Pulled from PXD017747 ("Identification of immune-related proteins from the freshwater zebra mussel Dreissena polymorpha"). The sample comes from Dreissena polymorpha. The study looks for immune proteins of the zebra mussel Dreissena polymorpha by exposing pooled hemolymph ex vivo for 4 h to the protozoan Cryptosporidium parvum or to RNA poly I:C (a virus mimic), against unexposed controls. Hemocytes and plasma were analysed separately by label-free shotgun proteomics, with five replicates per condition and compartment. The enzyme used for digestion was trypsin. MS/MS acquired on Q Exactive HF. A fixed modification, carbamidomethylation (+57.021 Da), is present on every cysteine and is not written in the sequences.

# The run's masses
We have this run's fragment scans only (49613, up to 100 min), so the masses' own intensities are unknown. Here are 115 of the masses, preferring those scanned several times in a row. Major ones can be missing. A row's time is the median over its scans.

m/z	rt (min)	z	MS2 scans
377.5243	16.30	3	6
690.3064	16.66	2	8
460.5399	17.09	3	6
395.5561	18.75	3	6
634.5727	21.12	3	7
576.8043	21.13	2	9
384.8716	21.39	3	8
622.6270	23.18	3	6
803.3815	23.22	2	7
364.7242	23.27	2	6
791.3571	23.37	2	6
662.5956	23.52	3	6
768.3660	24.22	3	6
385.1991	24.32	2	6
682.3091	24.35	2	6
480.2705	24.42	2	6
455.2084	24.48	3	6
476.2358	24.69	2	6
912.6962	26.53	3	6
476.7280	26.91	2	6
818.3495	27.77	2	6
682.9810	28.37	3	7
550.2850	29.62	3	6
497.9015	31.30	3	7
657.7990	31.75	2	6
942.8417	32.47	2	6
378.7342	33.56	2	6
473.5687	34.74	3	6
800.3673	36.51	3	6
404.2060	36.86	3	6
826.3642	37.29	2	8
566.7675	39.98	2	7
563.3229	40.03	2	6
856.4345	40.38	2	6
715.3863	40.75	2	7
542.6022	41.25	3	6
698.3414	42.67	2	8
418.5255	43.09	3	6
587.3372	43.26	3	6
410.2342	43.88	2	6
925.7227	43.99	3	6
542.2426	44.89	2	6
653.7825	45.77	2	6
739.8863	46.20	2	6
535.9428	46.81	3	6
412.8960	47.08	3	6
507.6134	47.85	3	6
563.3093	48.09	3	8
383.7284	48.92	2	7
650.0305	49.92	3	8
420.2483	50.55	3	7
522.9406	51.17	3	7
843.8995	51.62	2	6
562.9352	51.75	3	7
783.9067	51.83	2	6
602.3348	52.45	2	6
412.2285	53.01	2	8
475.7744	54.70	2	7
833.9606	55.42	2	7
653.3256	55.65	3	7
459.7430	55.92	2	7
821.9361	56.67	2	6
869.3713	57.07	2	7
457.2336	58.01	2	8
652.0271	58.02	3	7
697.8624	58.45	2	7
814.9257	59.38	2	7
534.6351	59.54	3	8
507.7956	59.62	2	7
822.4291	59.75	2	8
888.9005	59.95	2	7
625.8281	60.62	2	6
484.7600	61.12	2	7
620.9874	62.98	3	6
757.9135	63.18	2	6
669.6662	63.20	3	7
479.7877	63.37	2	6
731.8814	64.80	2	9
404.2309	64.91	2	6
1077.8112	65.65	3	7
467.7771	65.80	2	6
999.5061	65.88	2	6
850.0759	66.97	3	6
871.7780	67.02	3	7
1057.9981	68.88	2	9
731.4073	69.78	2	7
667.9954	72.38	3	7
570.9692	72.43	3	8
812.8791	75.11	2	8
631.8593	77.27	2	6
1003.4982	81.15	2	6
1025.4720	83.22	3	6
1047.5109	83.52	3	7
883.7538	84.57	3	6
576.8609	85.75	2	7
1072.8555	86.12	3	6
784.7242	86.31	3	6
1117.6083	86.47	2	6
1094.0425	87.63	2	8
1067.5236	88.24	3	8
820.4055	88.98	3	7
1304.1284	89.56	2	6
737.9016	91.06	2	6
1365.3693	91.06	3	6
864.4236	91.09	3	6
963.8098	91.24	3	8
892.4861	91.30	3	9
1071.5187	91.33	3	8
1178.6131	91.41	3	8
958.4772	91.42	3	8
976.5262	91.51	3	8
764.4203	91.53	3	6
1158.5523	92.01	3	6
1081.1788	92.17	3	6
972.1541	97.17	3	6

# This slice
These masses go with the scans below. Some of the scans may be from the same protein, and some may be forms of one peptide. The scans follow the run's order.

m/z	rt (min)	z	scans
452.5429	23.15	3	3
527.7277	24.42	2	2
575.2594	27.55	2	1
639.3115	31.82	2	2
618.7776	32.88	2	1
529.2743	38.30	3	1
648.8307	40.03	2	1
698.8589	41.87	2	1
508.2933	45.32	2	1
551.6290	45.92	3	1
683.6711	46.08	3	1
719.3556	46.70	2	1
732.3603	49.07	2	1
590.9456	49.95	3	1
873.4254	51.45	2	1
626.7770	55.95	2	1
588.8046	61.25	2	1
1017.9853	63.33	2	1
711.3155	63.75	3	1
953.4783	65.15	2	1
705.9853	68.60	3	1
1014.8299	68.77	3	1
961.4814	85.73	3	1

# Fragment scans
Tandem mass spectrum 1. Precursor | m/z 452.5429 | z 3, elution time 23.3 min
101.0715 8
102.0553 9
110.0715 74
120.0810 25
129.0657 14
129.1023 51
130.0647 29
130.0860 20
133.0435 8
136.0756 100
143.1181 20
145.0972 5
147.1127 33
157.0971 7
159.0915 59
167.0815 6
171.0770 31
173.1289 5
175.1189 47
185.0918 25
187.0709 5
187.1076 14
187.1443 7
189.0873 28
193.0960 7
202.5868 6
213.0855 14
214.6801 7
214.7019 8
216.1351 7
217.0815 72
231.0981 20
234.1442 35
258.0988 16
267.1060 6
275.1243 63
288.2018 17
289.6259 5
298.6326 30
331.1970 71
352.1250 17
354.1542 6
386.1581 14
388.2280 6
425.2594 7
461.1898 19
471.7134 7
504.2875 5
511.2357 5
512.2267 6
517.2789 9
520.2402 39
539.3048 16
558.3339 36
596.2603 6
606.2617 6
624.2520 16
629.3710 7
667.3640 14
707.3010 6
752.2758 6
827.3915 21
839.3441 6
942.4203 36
Labelled peaks: y1 (147.1127); y2 (234.1442); y3 (331.1970); y4 (517.2789); b2 (275.1243); b3^2 (202.5868); b4 (461.1898); b4^2 (231.0981); b5 (624.2520); b7 (839.3441); y1-18 (129.1023); y1-17 (130.0860); y2-18 (216.1351); y3-18^2 (157.0971); b3-18 (386.1581); a5 (596.2603); internal-PS-18 (167.0815); internal-PS (185.0918); internal-EG (187.0709); internal-HE (267.1060); Imm-E (102.0553); Imm-H (110.0715); Imm-Y (136.0756); Imm-W (159.0915)
Likeliest peptide: HHEGYTNWPSK - 0.99
Source protein: alpha-L-fucosidase (DPMN_005268, A0A9D4MPY1)

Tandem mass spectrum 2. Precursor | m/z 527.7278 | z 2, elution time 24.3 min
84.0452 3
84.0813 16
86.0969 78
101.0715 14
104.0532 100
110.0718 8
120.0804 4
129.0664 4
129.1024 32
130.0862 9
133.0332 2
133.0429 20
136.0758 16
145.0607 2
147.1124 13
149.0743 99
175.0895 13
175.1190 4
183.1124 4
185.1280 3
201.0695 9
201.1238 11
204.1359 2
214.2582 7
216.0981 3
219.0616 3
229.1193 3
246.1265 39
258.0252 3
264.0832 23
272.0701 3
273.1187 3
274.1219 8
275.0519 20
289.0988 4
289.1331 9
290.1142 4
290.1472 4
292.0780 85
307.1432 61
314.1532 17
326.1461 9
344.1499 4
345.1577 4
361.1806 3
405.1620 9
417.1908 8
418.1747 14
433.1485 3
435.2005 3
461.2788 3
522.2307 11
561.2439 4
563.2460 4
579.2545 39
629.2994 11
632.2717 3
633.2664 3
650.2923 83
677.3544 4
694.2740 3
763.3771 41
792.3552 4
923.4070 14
Labelled peaks: y1 (147.1124); y2 (307.1432); y3 (435.2005); y4 (522.2307); y5 (579.2545); y6 (650.2923); y7 (763.3771); y8 (923.4070); b2 (292.0780); b3 (405.1620); y1-18 (129.1024); y1-17 (130.0862); y2-18 (289.1331); y2-17 (290.1142); y3-18 (417.1908); y3-17 (418.1747); y5-18 (561.2439); y6-17 (633.2664); a2 (264.0832); internal-AG (129.0664); internal-GS (145.0607); internal-IA (185.1280); internal-SQ (216.0981); internal-CI-28 (246.1265); internal-GSQ (273.1187); internal-CI (274.1219); internal-QC (289.0988); internal-CIA (345.1577); internal-GSQC (433.1485); Imm-Q-17 (84.0452); Imm-K-17 (84.0813); Imm-L/I (86.0969); Imm-Q (101.0715); Imm-M (104.0532); Imm-C(cam) (133.0429)
Likeliest peptide: MCIAGSQCK - 0.99
Source protein: Uncharacterized protein (DPMN_121837, A0A9D4GQT9)

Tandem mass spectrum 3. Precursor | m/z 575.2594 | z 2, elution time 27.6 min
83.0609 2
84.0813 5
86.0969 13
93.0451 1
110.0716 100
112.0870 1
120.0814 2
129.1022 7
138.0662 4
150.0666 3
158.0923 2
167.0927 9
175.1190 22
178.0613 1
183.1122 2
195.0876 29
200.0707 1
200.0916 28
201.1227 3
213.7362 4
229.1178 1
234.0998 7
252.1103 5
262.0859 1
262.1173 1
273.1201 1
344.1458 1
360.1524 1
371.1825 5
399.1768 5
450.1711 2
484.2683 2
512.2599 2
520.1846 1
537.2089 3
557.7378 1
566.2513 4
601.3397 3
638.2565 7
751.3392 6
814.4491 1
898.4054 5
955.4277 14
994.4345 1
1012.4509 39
Labelled peaks: y1 (175.1190); y4 (537.2089); y5 (638.2565); y6 (751.3392); y7 (898.4054); y8 (955.4277); y9 (1012.4509); b2 (195.0876); b3 (252.1103); b4 (399.1768); b5 (512.2599); y1-17 (158.0923); y2-17 (273.1201); y3-17 (360.1524); y4-17 (520.1846); y9-18 (994.4345); b3-18 (234.0998); a2 (167.0927); a4 (371.1825); a5 (484.2683); p-18^2 (566.2513); internal-TC (262.0859); internal-GGF (262.1173); Imm-L/I (86.0969); Imm-H (110.0716); Imm-R-17 (112.0870); Imm-F (120.0814)
Likeliest peptide: HGGFLTCSDR - 0.99
Source protein: alpha-L-fucosidase (DPMN_005268, A0A9D4MPY1)

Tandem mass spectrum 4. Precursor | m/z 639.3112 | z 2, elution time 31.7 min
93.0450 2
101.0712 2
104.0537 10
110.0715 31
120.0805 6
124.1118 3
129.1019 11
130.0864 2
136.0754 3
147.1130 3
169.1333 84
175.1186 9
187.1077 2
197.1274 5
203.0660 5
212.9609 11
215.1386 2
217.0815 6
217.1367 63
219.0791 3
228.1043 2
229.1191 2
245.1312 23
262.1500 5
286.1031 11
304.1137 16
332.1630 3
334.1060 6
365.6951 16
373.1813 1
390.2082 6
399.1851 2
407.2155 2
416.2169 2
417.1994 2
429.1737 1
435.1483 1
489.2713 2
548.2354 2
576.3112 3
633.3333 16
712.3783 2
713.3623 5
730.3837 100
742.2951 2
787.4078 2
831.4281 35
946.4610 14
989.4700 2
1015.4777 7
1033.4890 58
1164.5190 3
Labelled peaks: y1 (175.1186); y2 (262.1500); y3 (390.2082); y4 (489.2713); y5 (576.3112); y6 (633.3333); y7 (730.3837); y7^2 (365.6951); y8 (831.4281); y8^2 (416.2169); y9 (946.4610); y10 (1033.4890); y11 (1164.5190); b2 (245.1312); b3 (332.1630); b5 (548.2354); y3-17 (373.1813); y7-18 (712.3783); y7-17 (713.3623); y8-18^2 (407.2155); y10-18 (1015.4777); b4-18 (429.1737); a2 (217.1367); internal-SV (187.1077); internal-SD (203.0660); internal-DT (217.0815); internal-MS (219.0791); internal-SDT-18 (286.1031); internal-SDT (304.1137); internal-MSD (334.1060); Imm-Q (101.0712); Imm-M (104.0537)
Likeliest peptide: LMSDTPGSVQSR - 0.99
Source protein: Uncharacterized protein (DPMN_105043, A0A9D4HAV9)

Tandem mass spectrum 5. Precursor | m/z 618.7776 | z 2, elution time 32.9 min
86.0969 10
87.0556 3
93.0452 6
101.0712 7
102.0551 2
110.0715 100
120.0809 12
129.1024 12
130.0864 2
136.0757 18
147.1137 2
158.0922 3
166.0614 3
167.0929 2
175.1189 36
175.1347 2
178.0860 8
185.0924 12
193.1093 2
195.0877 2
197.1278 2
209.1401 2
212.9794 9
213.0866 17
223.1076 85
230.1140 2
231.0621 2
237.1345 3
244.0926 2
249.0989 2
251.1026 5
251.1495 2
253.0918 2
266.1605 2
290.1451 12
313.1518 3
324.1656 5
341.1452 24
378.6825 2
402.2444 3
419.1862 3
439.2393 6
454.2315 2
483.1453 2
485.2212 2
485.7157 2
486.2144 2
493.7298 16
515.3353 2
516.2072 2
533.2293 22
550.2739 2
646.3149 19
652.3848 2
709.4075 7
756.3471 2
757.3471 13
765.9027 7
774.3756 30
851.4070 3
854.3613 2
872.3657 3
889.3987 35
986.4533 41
Labelled peaks: y1 (175.1189); y2 (290.1451); y3 (419.1862); y4 (533.2293); y5 (646.3149); y6 (774.3756); y7 (889.3987); y8 (986.4533); y8^2 (493.7298); b2 (251.1026); y1-17 (158.0922); y4-17 (516.2072); y6-17 (757.3471); y6-18^2 (378.6825); y7-17 (872.3657); y8-17^2 (485.2212); a2 (223.1076); internal-PD-28 (185.0924); internal-PD (213.0866); internal-DQ (244.0926); internal-PDQ (341.1452); internal-PDQI (454.2315); Imm-L/I (86.0969); Imm-N (87.0556); Imm-Q (101.0712); Imm-E (102.0551); Imm-Y (136.0757)
Likeliest peptide: SYPDQINEDR - 0.99
Source protein: Uncharacterized protein (DPMN_121837, A0A9D4GQT9)

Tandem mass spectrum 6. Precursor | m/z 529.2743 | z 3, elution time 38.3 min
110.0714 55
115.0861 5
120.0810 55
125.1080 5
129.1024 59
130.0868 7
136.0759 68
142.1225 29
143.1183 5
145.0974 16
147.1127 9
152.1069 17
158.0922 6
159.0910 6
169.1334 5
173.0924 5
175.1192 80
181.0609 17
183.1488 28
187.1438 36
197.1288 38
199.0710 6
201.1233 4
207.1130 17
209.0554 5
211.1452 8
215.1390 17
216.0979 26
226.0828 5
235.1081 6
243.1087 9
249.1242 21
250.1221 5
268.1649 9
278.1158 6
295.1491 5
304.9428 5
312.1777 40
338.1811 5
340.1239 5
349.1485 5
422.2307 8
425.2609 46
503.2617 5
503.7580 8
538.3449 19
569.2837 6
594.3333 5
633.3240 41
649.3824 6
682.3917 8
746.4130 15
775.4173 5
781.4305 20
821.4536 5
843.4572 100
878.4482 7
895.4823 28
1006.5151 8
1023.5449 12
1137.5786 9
Labelled peaks: y1 (175.1192); y2 (312.1777); y3 (425.2609); y4 (538.3449); y6 (781.4305); y7 (895.4823); y8 (1023.5449); y9 (1137.5786); y9^2 (569.2837); b2 (215.1390); y1-17 (158.0922); y2-17 (295.1491); y5-18 (649.3824); y7-17 (878.4482); y8-17 (1006.5151); y8-18^2 (503.2617); y8-17^2 (503.7580); b2-18 (197.1288); b3-18 (268.1649); a2 (187.1438); internal-TA-28 (145.0974); internal-TA (173.0924); internal-AY-28 (207.1130); internal-AY (235.1081); internal-NQ (243.1087); internal-YN (278.1158); internal-AYN (349.1485); Imm-H (110.0714); Imm-Y (136.0759)
Likeliest peptide: LTAYNQNNEILHR - 0.99
Source protein: protein-tyrosine-phosphatase (DPMN_144860, A0A9D4IWY6)

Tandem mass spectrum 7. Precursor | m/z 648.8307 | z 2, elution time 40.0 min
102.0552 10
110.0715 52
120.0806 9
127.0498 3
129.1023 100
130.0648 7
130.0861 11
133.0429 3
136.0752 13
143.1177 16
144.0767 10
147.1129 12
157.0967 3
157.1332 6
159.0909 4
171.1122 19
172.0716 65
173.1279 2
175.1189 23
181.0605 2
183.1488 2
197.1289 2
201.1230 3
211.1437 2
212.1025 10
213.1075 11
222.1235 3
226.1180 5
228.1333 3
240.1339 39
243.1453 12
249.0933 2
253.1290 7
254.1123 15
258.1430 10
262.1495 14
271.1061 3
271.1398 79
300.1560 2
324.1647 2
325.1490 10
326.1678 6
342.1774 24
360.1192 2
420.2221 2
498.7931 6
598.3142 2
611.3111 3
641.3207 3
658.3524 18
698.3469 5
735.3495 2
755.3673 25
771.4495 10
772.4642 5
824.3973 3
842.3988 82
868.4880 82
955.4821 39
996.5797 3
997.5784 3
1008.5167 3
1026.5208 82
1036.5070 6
Labelled peaks: y1 (175.1189); y5 (611.3111); y6 (698.3469); y7 (755.3673); y8 (842.3988); y9 (955.4821); y10 (1026.5208); b2 (172.0716); b3 (271.1398); b4 (342.1774); y3-17 (420.2221); y10-18 (1008.5167); b3-18 (253.1290); b3-17 (254.1123); b4-18 (324.1647); b4-17 (325.1490); a2 (144.0767); a3 (243.1453); internal-GV-28 (129.1023); internal-VA-28 (143.1177); internal-GV (157.0967); internal-VA (171.1122); internal-IS-28 (173.1279); internal-IS (201.1230); internal-GVA (228.1333); internal-ISG-18 (240.1339); internal-ISG (258.1430); Imm-Y (136.0752)
Likeliest peptide: NGVAISGSSSYVR - 0.99
Source protein: protein-tyrosine-phosphatase (DPMN_144860, A0A9D4IWY6)

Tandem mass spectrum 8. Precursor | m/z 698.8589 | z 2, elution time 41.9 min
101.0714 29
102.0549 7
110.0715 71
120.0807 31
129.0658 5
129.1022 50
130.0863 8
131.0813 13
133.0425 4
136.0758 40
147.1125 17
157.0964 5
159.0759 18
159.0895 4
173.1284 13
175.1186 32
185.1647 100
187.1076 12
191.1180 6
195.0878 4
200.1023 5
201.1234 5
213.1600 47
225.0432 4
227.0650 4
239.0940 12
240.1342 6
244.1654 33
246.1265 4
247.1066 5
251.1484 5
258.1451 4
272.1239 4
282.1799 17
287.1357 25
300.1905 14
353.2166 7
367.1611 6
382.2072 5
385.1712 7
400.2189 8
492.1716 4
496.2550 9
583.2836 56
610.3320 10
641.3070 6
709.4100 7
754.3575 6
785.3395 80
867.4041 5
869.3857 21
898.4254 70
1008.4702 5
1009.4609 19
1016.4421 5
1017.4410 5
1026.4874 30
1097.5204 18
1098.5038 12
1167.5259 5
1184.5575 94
Labelled peaks: y1 (175.1186); y4 (496.2550); y5 (583.2836); y7 (785.3395); y8 (898.4254); y9 (1026.4874); y10 (1097.5204); y11 (1184.5575); b2 (213.1600); b3 (300.1905); y9-18 (1008.4702); y9-17 (1009.4609); y11-17 (1167.5259); b3-18 (282.1799); b4-18 (353.2166); a2 (185.1647); internal-SA-28 (131.0813); internal-SA (159.0759); internal-LS-28 (173.1284); internal-VS (187.1076); internal-AQ (200.1023); internal-LS (201.1234); internal-VSA-18 (240.1342); internal-VSA (258.1451); internal-SAQ (287.1357); internal-SAQL (400.2189); Imm-Q (101.0714); Imm-Y (136.0758)
Likeliest peptide: IVSAQLSDSGTYR - 0.99
Source protein: protein-tyrosine-phosphatase (DPMN_144860, A0A9D4IWY6)

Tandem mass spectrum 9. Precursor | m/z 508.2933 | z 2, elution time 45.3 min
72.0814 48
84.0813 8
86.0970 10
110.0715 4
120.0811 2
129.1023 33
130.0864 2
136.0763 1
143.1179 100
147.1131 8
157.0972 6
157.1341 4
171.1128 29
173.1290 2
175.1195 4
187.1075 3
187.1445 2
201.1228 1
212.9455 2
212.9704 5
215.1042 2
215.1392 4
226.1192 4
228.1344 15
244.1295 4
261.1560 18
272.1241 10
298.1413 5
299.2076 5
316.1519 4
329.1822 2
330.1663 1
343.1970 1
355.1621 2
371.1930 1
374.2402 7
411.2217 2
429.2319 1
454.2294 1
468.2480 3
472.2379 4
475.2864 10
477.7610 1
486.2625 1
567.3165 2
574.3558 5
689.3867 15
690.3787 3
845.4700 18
Labelled peaks: y1 (147.1131); y2 (261.1560); y3 (374.2402); y4 (475.2864); y5 (574.3558); y6 (689.3867); y8 (845.4700); b2 (171.1128); b3 (228.1344); y1-18 (129.1023); y1-17 (130.0864); y2-17 (244.1295); a2 (143.1179); internal-VG (157.0972); internal-VT-28 (173.1290); internal-VD-28 (187.1075); internal-TL-28 (187.1445); internal-VT (201.1228); internal-VD (215.1042); internal-TL (215.1392); internal-GVD (272.1241); internal-DVT-18 (298.1413); internal-DVT (316.1519); internal-TLN (329.1822); internal-VGVD (371.1930); internal-DVTL (429.2319); Imm-V (72.0814); Imm-K-17 (84.0813); Imm-L/I (86.0970)
Likeliest peptide: AVGVDVTLNK - 0.99
Source protein: Uncharacterized protein (DPMN_105043, A0A9D4HAV9)

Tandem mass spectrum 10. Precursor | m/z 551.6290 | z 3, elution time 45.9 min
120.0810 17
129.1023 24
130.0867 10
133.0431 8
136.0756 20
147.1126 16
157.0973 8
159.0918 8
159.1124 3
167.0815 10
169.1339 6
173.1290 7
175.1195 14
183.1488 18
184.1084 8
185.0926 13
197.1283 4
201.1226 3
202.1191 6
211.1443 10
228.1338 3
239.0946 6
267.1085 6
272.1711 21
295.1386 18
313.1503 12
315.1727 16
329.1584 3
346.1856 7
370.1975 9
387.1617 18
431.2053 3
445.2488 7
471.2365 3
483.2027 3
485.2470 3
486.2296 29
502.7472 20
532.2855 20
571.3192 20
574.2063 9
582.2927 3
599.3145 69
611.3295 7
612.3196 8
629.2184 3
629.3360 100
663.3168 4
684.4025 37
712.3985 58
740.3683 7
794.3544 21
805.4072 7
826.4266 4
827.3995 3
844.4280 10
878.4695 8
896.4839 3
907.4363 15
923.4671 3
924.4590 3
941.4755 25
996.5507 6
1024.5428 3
Labelled peaks: y1 (175.1195); y3 (346.1856); y4 (445.2488); y5 (532.2855); y6 (629.3360); y6^2 (315.1727); y8 (844.4280); y9 (941.4755); b3 (387.1617); b4 (486.2296); b5 (599.3145); b6 (712.3985); b8 (896.4839); b9 (1024.5428); y3-17 (329.1584); y6-18 (611.3295); y7-17 (740.3683); y7-18^2 (370.1975); y8-18 (826.4266); y8-17 (827.3995); y9-18 (923.4671); y9-17 (924.4590); b5-17 (582.2927); b8-18 (878.4695); a5 (571.3192); a6 (684.4025); a9 (996.5507); internal-PS-28 (157.0973); internal-PS-18 (167.0815); internal-IP-28 (183.1488); internal-PS (185.0926); internal-IP (211.1443); internal-PSQ-18 (295.1386); internal-PSQ (313.1503)
Likeliest peptide: RDDVLIPSQPSVNGR - 0.99
Source protein: protein-tyrosine-phosphatase (DPMN_144860, A0A9D4IWY6)

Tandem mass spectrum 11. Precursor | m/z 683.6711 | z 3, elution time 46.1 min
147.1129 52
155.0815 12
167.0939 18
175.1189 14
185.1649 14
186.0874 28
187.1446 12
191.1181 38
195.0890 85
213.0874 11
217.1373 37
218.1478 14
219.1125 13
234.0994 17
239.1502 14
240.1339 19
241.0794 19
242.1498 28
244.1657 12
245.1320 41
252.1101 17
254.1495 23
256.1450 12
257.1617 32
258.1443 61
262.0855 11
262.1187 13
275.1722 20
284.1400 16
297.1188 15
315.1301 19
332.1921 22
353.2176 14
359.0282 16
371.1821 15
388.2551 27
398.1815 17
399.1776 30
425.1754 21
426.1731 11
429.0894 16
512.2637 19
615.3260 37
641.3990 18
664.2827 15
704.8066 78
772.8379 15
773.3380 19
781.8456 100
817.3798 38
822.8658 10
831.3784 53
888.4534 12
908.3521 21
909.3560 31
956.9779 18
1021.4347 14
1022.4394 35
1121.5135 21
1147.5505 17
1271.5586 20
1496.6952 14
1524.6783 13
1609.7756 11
Compared with scan 3, this peptide measures about 899.49 Da heavier. Shared peaks include that scan's b2, b3, b4 and b5.
Labelled peaks: y1 (147.1129); y2 (275.1722); y3 (388.2551); y4^2 (244.1657); y6 (641.3990); b2 (195.0890); b3 (252.1101); b4 (399.1776); b5 (512.2637); b7 (773.3380); b12^2 (704.8066); b14^2 (781.8456); b15^2 (831.3784); y2-18 (257.1617); y2-17 (258.1443); b3-18 (234.0994); b14-18^2 (772.8379); b15-17^2 (822.8658); a2 (167.0939); a4 (371.1821); internal-PG (155.0815); internal-LQ (242.1498); internal-PGV (254.1495); internal-TC (262.0855); internal-GGF (262.1187)
Likeliest peptide: HGGFLTCSDRYNPGVLQK - 0.99
Source protein: alpha-L-fucosidase (DPMN_005268, A0A9D4MPY1)

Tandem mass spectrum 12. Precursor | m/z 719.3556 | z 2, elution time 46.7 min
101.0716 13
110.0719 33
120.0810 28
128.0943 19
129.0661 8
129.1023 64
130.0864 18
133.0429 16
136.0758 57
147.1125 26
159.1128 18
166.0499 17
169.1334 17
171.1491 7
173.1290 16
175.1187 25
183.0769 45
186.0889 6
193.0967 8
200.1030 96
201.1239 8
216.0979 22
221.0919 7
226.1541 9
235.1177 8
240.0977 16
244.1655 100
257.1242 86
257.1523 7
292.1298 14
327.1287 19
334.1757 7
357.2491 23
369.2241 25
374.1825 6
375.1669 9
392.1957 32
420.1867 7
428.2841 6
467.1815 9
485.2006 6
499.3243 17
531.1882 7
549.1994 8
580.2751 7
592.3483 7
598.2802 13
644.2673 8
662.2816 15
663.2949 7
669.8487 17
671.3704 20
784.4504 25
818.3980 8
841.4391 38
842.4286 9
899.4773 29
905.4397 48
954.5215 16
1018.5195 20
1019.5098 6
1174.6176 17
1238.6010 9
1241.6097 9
Labelled peaks: y1 (147.1125); y2 (244.1655); y3 (357.2491); y4 (428.2841); y5 (499.3243); y7 (671.3704); y8 (818.3980); y9 (905.4397); y10 (1018.5195); y12 (1238.6010); b2 (200.1030); b3 (257.1242); b4 (420.1867); y1-18 (129.1023); y1-17 (130.0864); y2-18 (226.1541); y9-64 (841.4391); y10-64 (954.5215); b2-17 (183.0769); b3-17 (240.0977); internal-IS-28 (173.1290); internal-QG (186.0889); internal-GY-28 (193.0967); internal-IS (201.1239); internal-GY (221.0919); internal-GYI (334.1757); Imm-Q (101.0716); Imm-Y (136.0758)
Likeliest peptide: AQGYISM(ox)GDAALPK - 0.99
Source protein: Uncharacterized protein (DPMN_121837, A0A9D4GQT9)

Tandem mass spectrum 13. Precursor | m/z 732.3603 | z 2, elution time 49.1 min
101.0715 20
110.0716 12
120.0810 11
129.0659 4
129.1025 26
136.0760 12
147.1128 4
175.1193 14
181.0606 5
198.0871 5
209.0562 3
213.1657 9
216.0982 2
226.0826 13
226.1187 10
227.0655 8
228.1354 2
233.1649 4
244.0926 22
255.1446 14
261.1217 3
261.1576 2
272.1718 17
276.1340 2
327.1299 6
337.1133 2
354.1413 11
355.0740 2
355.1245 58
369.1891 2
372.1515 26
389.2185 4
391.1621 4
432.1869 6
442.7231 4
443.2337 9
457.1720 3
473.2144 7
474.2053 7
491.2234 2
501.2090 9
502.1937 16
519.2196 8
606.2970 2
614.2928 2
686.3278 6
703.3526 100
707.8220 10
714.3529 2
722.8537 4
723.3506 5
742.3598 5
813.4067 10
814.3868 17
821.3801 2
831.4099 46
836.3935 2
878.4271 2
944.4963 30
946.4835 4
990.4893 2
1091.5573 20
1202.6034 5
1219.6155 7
Labelled peaks: y1 (175.1193); y2 (272.1718); y4 (443.2337); y5 (606.2970); y6 (703.3526); y7 (831.4099); y8 (944.4963); y9 (1091.5573); y10 (1219.6155); b2 (244.0926); b3 (372.1515); b4 (519.2196); y2-17 (255.1446); y3-17 (369.1891); y6-17 (686.3278); y7-17 (814.3868); y10-17 (1202.6034); b2-18 (226.0826); b2-17 (227.0655); b3-18 (354.1413); b3-17 (355.1245); b4-18 (501.2090); b4-17 (502.1937); b5-18 (614.2928); b6-18 (742.3598); a1 (101.0715); a2 (216.0982); a4 (491.2234); p-18^2 (722.8537); p-17^2 (723.3506); internal-QP (226.1187); internal-FI-28 (233.1649); internal-PY (261.1217); internal-FI (261.1576); internal-QF (276.1340); internal-QFI (389.2185); internal-DQF (391.1621); internal-PYGN (432.1869); Imm-F (120.0810); Imm-Y (136.0760)
Likeliest peptide: QDQFIQPYGNPR as its M+1 isotope - 0.99
Source protein: protein-tyrosine-phosphatase (DPMN_144860, A0A9D4IWY6)

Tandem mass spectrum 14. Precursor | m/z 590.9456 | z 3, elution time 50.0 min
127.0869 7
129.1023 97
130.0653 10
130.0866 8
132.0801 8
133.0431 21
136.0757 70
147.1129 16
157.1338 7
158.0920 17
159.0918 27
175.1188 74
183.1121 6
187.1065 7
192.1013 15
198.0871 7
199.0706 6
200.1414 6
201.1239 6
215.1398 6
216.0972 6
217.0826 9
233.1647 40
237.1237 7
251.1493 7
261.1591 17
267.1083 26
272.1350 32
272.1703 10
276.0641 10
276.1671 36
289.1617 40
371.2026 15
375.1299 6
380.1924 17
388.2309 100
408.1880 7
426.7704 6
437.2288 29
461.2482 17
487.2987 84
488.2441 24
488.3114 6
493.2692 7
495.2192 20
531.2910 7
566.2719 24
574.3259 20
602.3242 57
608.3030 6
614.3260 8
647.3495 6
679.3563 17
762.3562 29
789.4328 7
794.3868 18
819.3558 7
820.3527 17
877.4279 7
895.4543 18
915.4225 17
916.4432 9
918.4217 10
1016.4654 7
Labelled peaks: y1 (175.1188); y2 (289.1617); y3 (388.2309); y4 (487.2987); y5 (602.3242); y6 (762.3562); b3 (437.2288); b4 (566.2719); b5 (679.3563); b6 (794.3868); y1-17 (158.0920); y2-17 (272.1350); y3-17 (371.2026); b7-18 (877.4279); internal-TN-18 (198.0871); internal-DT-18 (199.0706); internal-TN (216.0972); internal-DT (217.0826); internal-LH (251.1493); internal-HE (267.1083); internal-CD (276.0641); internal-LHE (380.1924); internal-HEID (495.2192); Imm-C(cam) (133.0431); Imm-W (159.0918)
Likeliest peptide: WLHEIDTNCDVVNR - 0.99
Source protein: Ras-related protein Rab-35 (DPMN_013701, A0A9D4N7V3)

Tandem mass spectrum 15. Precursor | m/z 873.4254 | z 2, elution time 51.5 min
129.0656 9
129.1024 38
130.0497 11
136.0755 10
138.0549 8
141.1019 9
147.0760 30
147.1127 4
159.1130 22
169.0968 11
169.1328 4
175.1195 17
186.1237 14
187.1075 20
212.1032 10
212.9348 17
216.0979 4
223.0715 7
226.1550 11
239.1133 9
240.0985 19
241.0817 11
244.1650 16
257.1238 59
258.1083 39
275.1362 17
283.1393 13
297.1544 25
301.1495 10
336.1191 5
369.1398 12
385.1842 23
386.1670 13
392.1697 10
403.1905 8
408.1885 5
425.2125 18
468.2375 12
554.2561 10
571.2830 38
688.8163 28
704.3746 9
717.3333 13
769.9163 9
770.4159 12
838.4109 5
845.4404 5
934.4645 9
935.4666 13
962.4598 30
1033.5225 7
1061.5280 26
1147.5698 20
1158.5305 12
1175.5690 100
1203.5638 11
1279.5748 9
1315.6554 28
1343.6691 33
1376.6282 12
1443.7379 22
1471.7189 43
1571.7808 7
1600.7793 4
Labelled peaks: y1 (147.0760); y2 (275.1362); y3 (403.1905); y5 (571.2830); b3 (336.1191); b6 (704.3746); b8 (962.4598); b9 (1061.5280); b10 (1175.5690); b12 (1343.6691); b13 (1471.7189); y1-18 (129.0656); y1-17 (130.0497); y2-18 (257.1238); y2-17 (258.1083); y3-18 (385.1842); y3-17 (386.1670); y5-17 (554.2561); a8 (934.4645); a10 (1147.5698); internal-NPA (283.1393); internal-PAQ (297.1544); internal-PAQQ (425.2125); Imm-Y (136.0755)
Likeliest peptide: YGDVLREEVNPAQQQ - 0.99
Source protein: Uncharacterized protein (DPMN_045065, A0A9D4I114)

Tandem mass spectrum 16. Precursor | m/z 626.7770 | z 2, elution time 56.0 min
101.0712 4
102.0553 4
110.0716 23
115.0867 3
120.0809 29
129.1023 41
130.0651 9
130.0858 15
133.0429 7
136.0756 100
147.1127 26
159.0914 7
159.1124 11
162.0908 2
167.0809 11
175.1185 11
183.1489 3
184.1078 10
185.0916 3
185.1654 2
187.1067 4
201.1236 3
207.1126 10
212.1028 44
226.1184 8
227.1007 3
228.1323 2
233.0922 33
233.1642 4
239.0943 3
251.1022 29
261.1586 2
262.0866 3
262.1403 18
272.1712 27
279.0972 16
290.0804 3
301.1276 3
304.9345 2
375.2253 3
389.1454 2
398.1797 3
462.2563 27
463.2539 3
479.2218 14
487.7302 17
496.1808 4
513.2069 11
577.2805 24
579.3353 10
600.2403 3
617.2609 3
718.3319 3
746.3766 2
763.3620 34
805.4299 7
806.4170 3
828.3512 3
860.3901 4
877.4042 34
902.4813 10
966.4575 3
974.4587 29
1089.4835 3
Labelled peaks: y1 (147.1127); y2 (262.1403); y3 (375.2253); y4 (462.2563); y5 (577.2805); y6 (763.3620); y7 (877.4042); y8 (974.4587); y8^2 (487.7302); y9 (1089.4835); b2 (279.0972); y1-18 (129.1023); y1-17 (130.0858); y8-17^2 (479.2218); a2 (251.1022); internal-PN-28 (184.1078); internal-SL (201.1236); internal-PN (212.1028); internal-NW (301.1276); internal-WDS (389.1454); internal-PNW (398.1797); internal-DPNW (513.2069); internal-PNWDS (600.2403); Imm-Y (136.0756); Imm-W (159.0914)
Likeliest peptide: YDPNWDSLDK - 0.99
Source protein: alpha-L-fucosidase (DPMN_005268, A0A9D4MPY1)

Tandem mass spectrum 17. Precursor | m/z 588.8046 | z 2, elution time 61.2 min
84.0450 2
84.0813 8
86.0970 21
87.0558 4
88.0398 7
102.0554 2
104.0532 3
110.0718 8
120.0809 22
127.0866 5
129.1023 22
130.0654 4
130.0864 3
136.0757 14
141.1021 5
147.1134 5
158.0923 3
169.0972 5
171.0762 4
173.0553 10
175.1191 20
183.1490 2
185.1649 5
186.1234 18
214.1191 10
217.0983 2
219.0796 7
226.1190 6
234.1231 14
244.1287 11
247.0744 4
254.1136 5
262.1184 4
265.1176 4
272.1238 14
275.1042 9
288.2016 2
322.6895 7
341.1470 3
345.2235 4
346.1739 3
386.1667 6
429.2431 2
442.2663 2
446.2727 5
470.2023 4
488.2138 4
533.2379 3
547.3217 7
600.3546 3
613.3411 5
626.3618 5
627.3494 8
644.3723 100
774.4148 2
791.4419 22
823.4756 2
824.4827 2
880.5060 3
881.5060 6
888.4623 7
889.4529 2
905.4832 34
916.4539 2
Labelled peaks: y1 (175.1191); y2 (288.2016); y3 (345.2235); y4 (446.2727); y5 (547.3217); y6 (644.3723); y6^2 (322.6895); y7 (791.4419); y8 (905.4832); b2 (173.0553); b3 (272.1238); b4 (386.1667); b5 (533.2379); y1-17 (158.0923); y4-17 (429.2431); y6-18 (626.3618); y6-17 (627.3494); y7-17 (774.4148); y8-17 (888.4623); b3-18 (254.1136); a1 (88.0398); a3 (244.1287); internal-VN-28 (186.1234); internal-VN (214.1191); internal-NF-28 (234.1231); internal-NF (262.1184); internal-FPT (346.1739); Imm-L/I (86.0970); Imm-N (87.0558); Imm-F (120.0809)
Likeliest peptide: DGVNFPTTGLR - 0.99
Source protein: protein-tyrosine-phosphatase (DPMN_144860, A0A9D4IWY6)

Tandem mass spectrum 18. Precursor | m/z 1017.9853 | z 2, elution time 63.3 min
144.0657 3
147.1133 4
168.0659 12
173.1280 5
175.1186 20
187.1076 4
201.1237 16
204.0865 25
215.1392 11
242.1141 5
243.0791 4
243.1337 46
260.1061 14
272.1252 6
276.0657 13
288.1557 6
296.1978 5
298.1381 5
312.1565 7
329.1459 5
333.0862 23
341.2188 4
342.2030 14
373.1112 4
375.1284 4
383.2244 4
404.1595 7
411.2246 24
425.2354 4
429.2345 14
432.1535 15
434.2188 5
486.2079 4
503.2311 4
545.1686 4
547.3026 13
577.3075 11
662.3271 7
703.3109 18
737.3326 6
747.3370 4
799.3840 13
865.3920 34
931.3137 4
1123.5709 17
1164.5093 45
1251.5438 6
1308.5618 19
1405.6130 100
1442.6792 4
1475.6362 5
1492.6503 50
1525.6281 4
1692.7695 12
Labelled peaks: y1 (175.1186); y5 (577.3075); y6 (737.3326); y7 (865.3920); y10 (1164.5093); y11 (1251.5438); y12 (1308.5618); y13 (1405.6130); y13^2 (703.3109); y14 (1492.6503); y16 (1692.7695); b2 (243.1337); b3 (342.2030); b4 (429.2345); y14-17 (1475.6362); b4-18 (411.2246); a2 (215.1392); internal-SI-28 (173.1280); internal-VS (187.1076); internal-SI (201.1237); internal-SPG (242.1141); internal-SPS (272.1252); internal-SIS (288.1557); internal-SPGS (329.1459)
Likeliest peptide: LEVSISPGSPSDQCPTGFR as its M+1 isotope - 0.99
Source protein: protein-tyrosine-phosphatase (DPMN_144860, A0A9D4IWY6)

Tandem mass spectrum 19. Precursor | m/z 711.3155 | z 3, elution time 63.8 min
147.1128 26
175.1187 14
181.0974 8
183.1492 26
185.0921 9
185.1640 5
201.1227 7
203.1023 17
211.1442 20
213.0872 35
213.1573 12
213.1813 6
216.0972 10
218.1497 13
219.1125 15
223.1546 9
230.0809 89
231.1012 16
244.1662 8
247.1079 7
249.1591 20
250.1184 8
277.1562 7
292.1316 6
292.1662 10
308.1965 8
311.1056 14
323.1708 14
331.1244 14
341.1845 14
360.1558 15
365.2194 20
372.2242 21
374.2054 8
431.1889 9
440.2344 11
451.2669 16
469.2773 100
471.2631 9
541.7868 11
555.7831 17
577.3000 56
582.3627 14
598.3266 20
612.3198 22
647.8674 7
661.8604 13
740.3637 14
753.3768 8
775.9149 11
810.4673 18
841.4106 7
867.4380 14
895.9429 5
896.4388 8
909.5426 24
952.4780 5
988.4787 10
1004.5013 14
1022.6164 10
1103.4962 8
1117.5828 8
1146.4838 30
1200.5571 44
Labelled peaks: y1 (147.1128); y2 (218.1497); y3 (365.2194); y5 (577.3000); y6 (740.3637); y7 (841.4106); y8 (988.4787); y9 (1103.4962); y10 (1200.5571); b2 (311.1056); y2-17 (201.1227); b2-64 (247.1079); internal-TDN (331.1244); internal-KPD (341.1845); internal-PDF (360.1558)
Likeliest peptide: YM(ox)TDNYKPDFTYPDFAK - 0.99
Source protein: alpha-L-fucosidase (DPMN_005268, A0A9D4MPY1)

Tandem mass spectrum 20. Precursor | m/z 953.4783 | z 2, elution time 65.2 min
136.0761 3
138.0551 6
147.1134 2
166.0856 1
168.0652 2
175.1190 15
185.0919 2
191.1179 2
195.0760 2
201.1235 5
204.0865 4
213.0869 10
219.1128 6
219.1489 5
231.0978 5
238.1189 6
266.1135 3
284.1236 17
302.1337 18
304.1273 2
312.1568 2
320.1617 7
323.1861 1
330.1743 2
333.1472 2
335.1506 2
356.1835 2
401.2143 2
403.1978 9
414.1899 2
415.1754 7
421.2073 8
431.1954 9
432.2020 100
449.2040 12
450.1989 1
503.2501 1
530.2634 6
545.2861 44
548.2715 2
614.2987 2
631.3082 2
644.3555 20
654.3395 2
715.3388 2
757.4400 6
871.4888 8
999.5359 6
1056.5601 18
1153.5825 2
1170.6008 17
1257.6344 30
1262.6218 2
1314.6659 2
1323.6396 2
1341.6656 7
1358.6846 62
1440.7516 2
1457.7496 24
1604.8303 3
Labelled peaks: y1 (175.1190); y2 (335.1506); y3 (432.2020); y4 (545.2861); y5 (644.3555); y6 (757.4400); y7 (871.4888); y8 (999.5359); y9 (1056.5601); y10 (1170.6008); y11 (1257.6344); y12 (1358.6846); y13 (1457.7496); y14 (1604.8303); b2 (231.0978); b3 (302.1337); b4 (449.2040); b5 (548.2715); y3-18 (414.1899); y3-17 (415.1754); y10-17 (1153.5825); y12-17 (1341.6656); b2-18 (213.0869); b3-18 (284.1236); b4-18 (431.1954); b5-18 (530.2634); b6-18 (631.3082); a4 (421.2073); internal-AF-28 (191.1179); internal-VT (201.1235); internal-AF (219.1128); internal-TAF (320.1617)
Likeliest peptide: ETAFVTSNGQNIVLPCR - 0.99
Source protein: protein-tyrosine-phosphatase (DPMN_144860, A0A9D4IWY6)

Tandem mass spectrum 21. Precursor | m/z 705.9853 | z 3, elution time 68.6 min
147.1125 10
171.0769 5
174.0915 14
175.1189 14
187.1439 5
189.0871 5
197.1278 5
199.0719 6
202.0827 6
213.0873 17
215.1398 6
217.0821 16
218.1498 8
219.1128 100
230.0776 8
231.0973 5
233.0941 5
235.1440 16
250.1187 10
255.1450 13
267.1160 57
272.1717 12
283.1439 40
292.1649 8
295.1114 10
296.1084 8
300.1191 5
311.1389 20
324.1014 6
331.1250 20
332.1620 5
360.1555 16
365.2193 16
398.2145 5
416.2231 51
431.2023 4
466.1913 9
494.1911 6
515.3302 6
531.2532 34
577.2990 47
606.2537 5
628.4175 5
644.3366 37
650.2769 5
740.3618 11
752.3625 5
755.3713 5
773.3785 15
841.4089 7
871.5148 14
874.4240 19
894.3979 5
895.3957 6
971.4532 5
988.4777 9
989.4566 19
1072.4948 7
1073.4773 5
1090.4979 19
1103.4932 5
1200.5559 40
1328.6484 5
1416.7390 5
Compared with scan 19, the neutral mass is about 15.99 Da lighter. Recurring here: that scan's y1, y2, y3, y5, y6, y7, y8 and y10. Moved by the same mass: scan 19's b2 to 295.1114.
Labelled peaks: y1 (147.1125); y2 (218.1498); y3 (365.2193); y5 (577.2990); y6 (740.3618); y7 (841.4089); y8 (988.4777); y10 (1200.5559); y11 (1328.6484); b2 (295.1114); y8-17 (971.4532); a2 (267.1160); internal-TDN (331.1250); internal-PDF (360.1555); internal-TDNY (494.1911)
Likeliest peptide: YMTDNYKPDFTYPDFAK - 0.99
Source protein: alpha-L-fucosidase (DPMN_005268, A0A9D4MPY1)
Likely co-fragmented peptide: FYVNSEATLTDTELDGSPR (3+), giving y1 (175.1189); y2 (272.1717); b2 (311.1389); y4 (416.2231); y5 (531.2532); y6 (644.3366); y7 (773.3785); y8 (874.4240); y9 (989.4566); y10 (1090.4979)

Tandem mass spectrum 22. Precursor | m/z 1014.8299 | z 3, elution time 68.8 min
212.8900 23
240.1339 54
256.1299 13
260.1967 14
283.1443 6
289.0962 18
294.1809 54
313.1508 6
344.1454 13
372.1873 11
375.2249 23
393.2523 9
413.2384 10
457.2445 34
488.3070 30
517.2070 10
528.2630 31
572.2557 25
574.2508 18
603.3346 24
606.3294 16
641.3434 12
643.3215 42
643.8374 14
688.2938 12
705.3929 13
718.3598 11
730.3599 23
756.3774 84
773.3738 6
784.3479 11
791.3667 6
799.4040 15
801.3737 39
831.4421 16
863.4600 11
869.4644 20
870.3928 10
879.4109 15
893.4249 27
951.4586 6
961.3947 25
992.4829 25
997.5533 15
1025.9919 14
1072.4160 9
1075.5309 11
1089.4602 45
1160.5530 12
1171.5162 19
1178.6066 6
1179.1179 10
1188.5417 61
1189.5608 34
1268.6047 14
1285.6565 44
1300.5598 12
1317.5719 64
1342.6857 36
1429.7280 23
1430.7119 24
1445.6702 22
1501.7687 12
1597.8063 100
Labelled peaks: y2 (294.1809); y3 (457.2445); y4 (643.3215); y5 (730.3599); y6 (893.4249); y7 (992.4829); y10 (1285.6565); y11 (1342.6857); y12 (1429.7280); y14 (1597.8063); y14^2 (799.4040); y15^2 (863.4600); b4 (372.1873); b6 (574.2508); b7 (688.2938); b8 (801.3737); b9 (961.3947); b10 (1089.4602); b11 (1188.5417); b12 (1317.5719); b13 (1445.6702); b17^2 (879.4109); b20^2 (1025.9919); b21^2 (1075.5309); b8-17 (784.3479); b10-17 (1072.4160); b11-17 (1171.5162); b12-17 (1300.5598); b17-18^2 (870.3928); a8 (773.3738); internal-PAS (256.1299); internal-CQ (289.0962); internal-PASG (313.1508); internal-PPVV (393.2523); internal-CQVE (517.2070)
Likeliest peptide: KGGESDNLCQVEKPASGPPVVYSWYFK - 0.99
Source protein: Uncharacterized protein (DPMN_121837, A0A9D4GQT9)

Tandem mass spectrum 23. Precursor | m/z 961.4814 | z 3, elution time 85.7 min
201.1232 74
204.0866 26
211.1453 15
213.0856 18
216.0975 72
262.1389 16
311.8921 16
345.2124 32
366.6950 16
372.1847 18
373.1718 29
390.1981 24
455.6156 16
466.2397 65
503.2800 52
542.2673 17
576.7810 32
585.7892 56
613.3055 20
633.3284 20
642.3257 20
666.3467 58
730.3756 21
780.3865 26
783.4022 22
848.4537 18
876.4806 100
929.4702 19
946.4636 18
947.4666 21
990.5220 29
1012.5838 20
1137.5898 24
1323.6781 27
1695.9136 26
Labelled peaks: y2 (262.1389); y3 (390.1981); y4 (503.2800); y5 (666.3467); y7 (876.4806); y8 (990.5220); y9 (1137.5898); y10 (1323.6781); b2 (216.0975); b4 (466.2397); b5 (613.3055); b7 (783.4022); b8 (946.4636); b9^2 (542.2673); b10^2 (585.7892); b11^2 (642.3257); b13^2 (780.3865); y3-18 (372.1847); y3-17 (373.1718); b10-18^2 (576.7810); b11-18^2 (633.3284); internal-SL (201.1232); internal-PI (211.1453); internal-PIYLQD (730.3756); b8 M+1 (947.4666)
Likeliest peptide: TNIHFGLYHSLFEWFNPIYLQDK - 0.99
Source protein: alpha-L-fucosidase (DPMN_005268, A0A9D4MPY1)

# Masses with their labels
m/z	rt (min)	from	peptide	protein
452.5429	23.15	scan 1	HHEGYTNWPSK	alpha-L-fucosidase (A0A9D4MPY1)
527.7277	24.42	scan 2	MCIAGSQCK	Uncharacterized protein (A0A9D4GQT9)
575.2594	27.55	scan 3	HGGFLTCSDR	alpha-L-fucosidase (A0A9D4MPY1)
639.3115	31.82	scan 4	LMSDTPGSVQSR	Uncharacterized protein (A0A9D4HAV9)
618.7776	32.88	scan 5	SYPDQINEDR	Uncharacterized protein (A0A9D4GQT9)
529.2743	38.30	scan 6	LTAYNQNNEILHR	protein-tyrosine-phosphatase (A0A9D4IWY6)
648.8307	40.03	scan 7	NGVAISGSSSYVR	protein-tyrosine-phosphatase (A0A9D4IWY6)
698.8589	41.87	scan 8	IVSAQLSDSGTYR	protein-tyrosine-phosphatase (A0A9D4IWY6)
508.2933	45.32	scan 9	AVGVDVTLNK	Uncharacterized protein (A0A9D4HAV9)
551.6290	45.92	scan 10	RDDVLIPSQPSVNGR	protein-tyrosine-phosphatase (A0A9D4IWY6)
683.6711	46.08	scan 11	HGGFLTCSDRYNPGVLQK	alpha-L-fucosidase (A0A9D4MPY1)
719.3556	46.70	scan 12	AQGYISM(ox)GDAALPK	Uncharacterized protein (A0A9D4GQT9)
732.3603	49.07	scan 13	QDQFIQPYGNPR as its M+1 isotope	protein-tyrosine-phosphatase (A0A9D4IWY6)
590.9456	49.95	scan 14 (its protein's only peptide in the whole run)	WLHEIDTNCDVVNR	Ras-related protein Rab-35 (A0A9D4N7V3) (rests on one peptide)
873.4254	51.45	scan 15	YGDVLREEVNPAQQQ	Uncharacterized protein (A0A9D4I114)
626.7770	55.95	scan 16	YDPNWDSLDK	alpha-L-fucosidase (A0A9D4MPY1)
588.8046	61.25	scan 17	DGVNFPTTGLR	protein-tyrosine-phosphatase (A0A9D4IWY6)
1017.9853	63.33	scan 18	LEVSISPGSPSDQCPTGFR as its M+1 isotope	protein-tyrosine-phosphatase (A0A9D4IWY6)
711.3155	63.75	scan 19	YM(ox)TDNYKPDFTYPDFAK	alpha-L-fucosidase (A0A9D4MPY1)
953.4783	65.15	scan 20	ETAFVTSNGQNIVLPCR	protein-tyrosine-phosphatase (A0A9D4IWY6)
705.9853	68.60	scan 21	YMTDNYKPDFTYPDFAK	alpha-L-fucosidase (A0A9D4MPY1)
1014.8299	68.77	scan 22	KGGESDNLCQVEKPASGPPVVYSWYFK	Uncharacterized protein (A0A9D4GQT9)
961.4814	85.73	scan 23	TNIHFGLYHSLFEWFNPIYLQDK	alpha-L-fucosidase (A0A9D4MPY1)

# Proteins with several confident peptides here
- Scans 1, 3, 11, 16, 19, 21 and 23: 6 peptides of alpha-L-fucosidase (DPMN_005268, A0A9D4MPY1). These scans cover residues 9-18, 64-80, 110-120, 148-170 and 246-263 of its 302 residues.
- Scans 2, 5, 12 and 22: 4 peptides of Uncharacterized protein (DPMN_121837, A0A9D4GQT9). These scans cover residues 448-457, 841-849, 903-929 and 1097-1110 of its 1121 residues.
- Scans 4 and 9: 2 peptides of Uncharacterized protein (DPMN_105043, A0A9D4HAV9). These scans cover residues 16-37 of its 71 residues.
- Scans 6, 7, 8, 10, 13, 17, 18 and 20: 8 peptides of protein-tyrosine-phosphatase (DPMN_144860, A0A9D4IWY6). These scans cover residues 40-51, 133-143, 285-301, 315-327, 494-508, 693-705, 1274-1292 and 1828-1840 of its 1910 residues.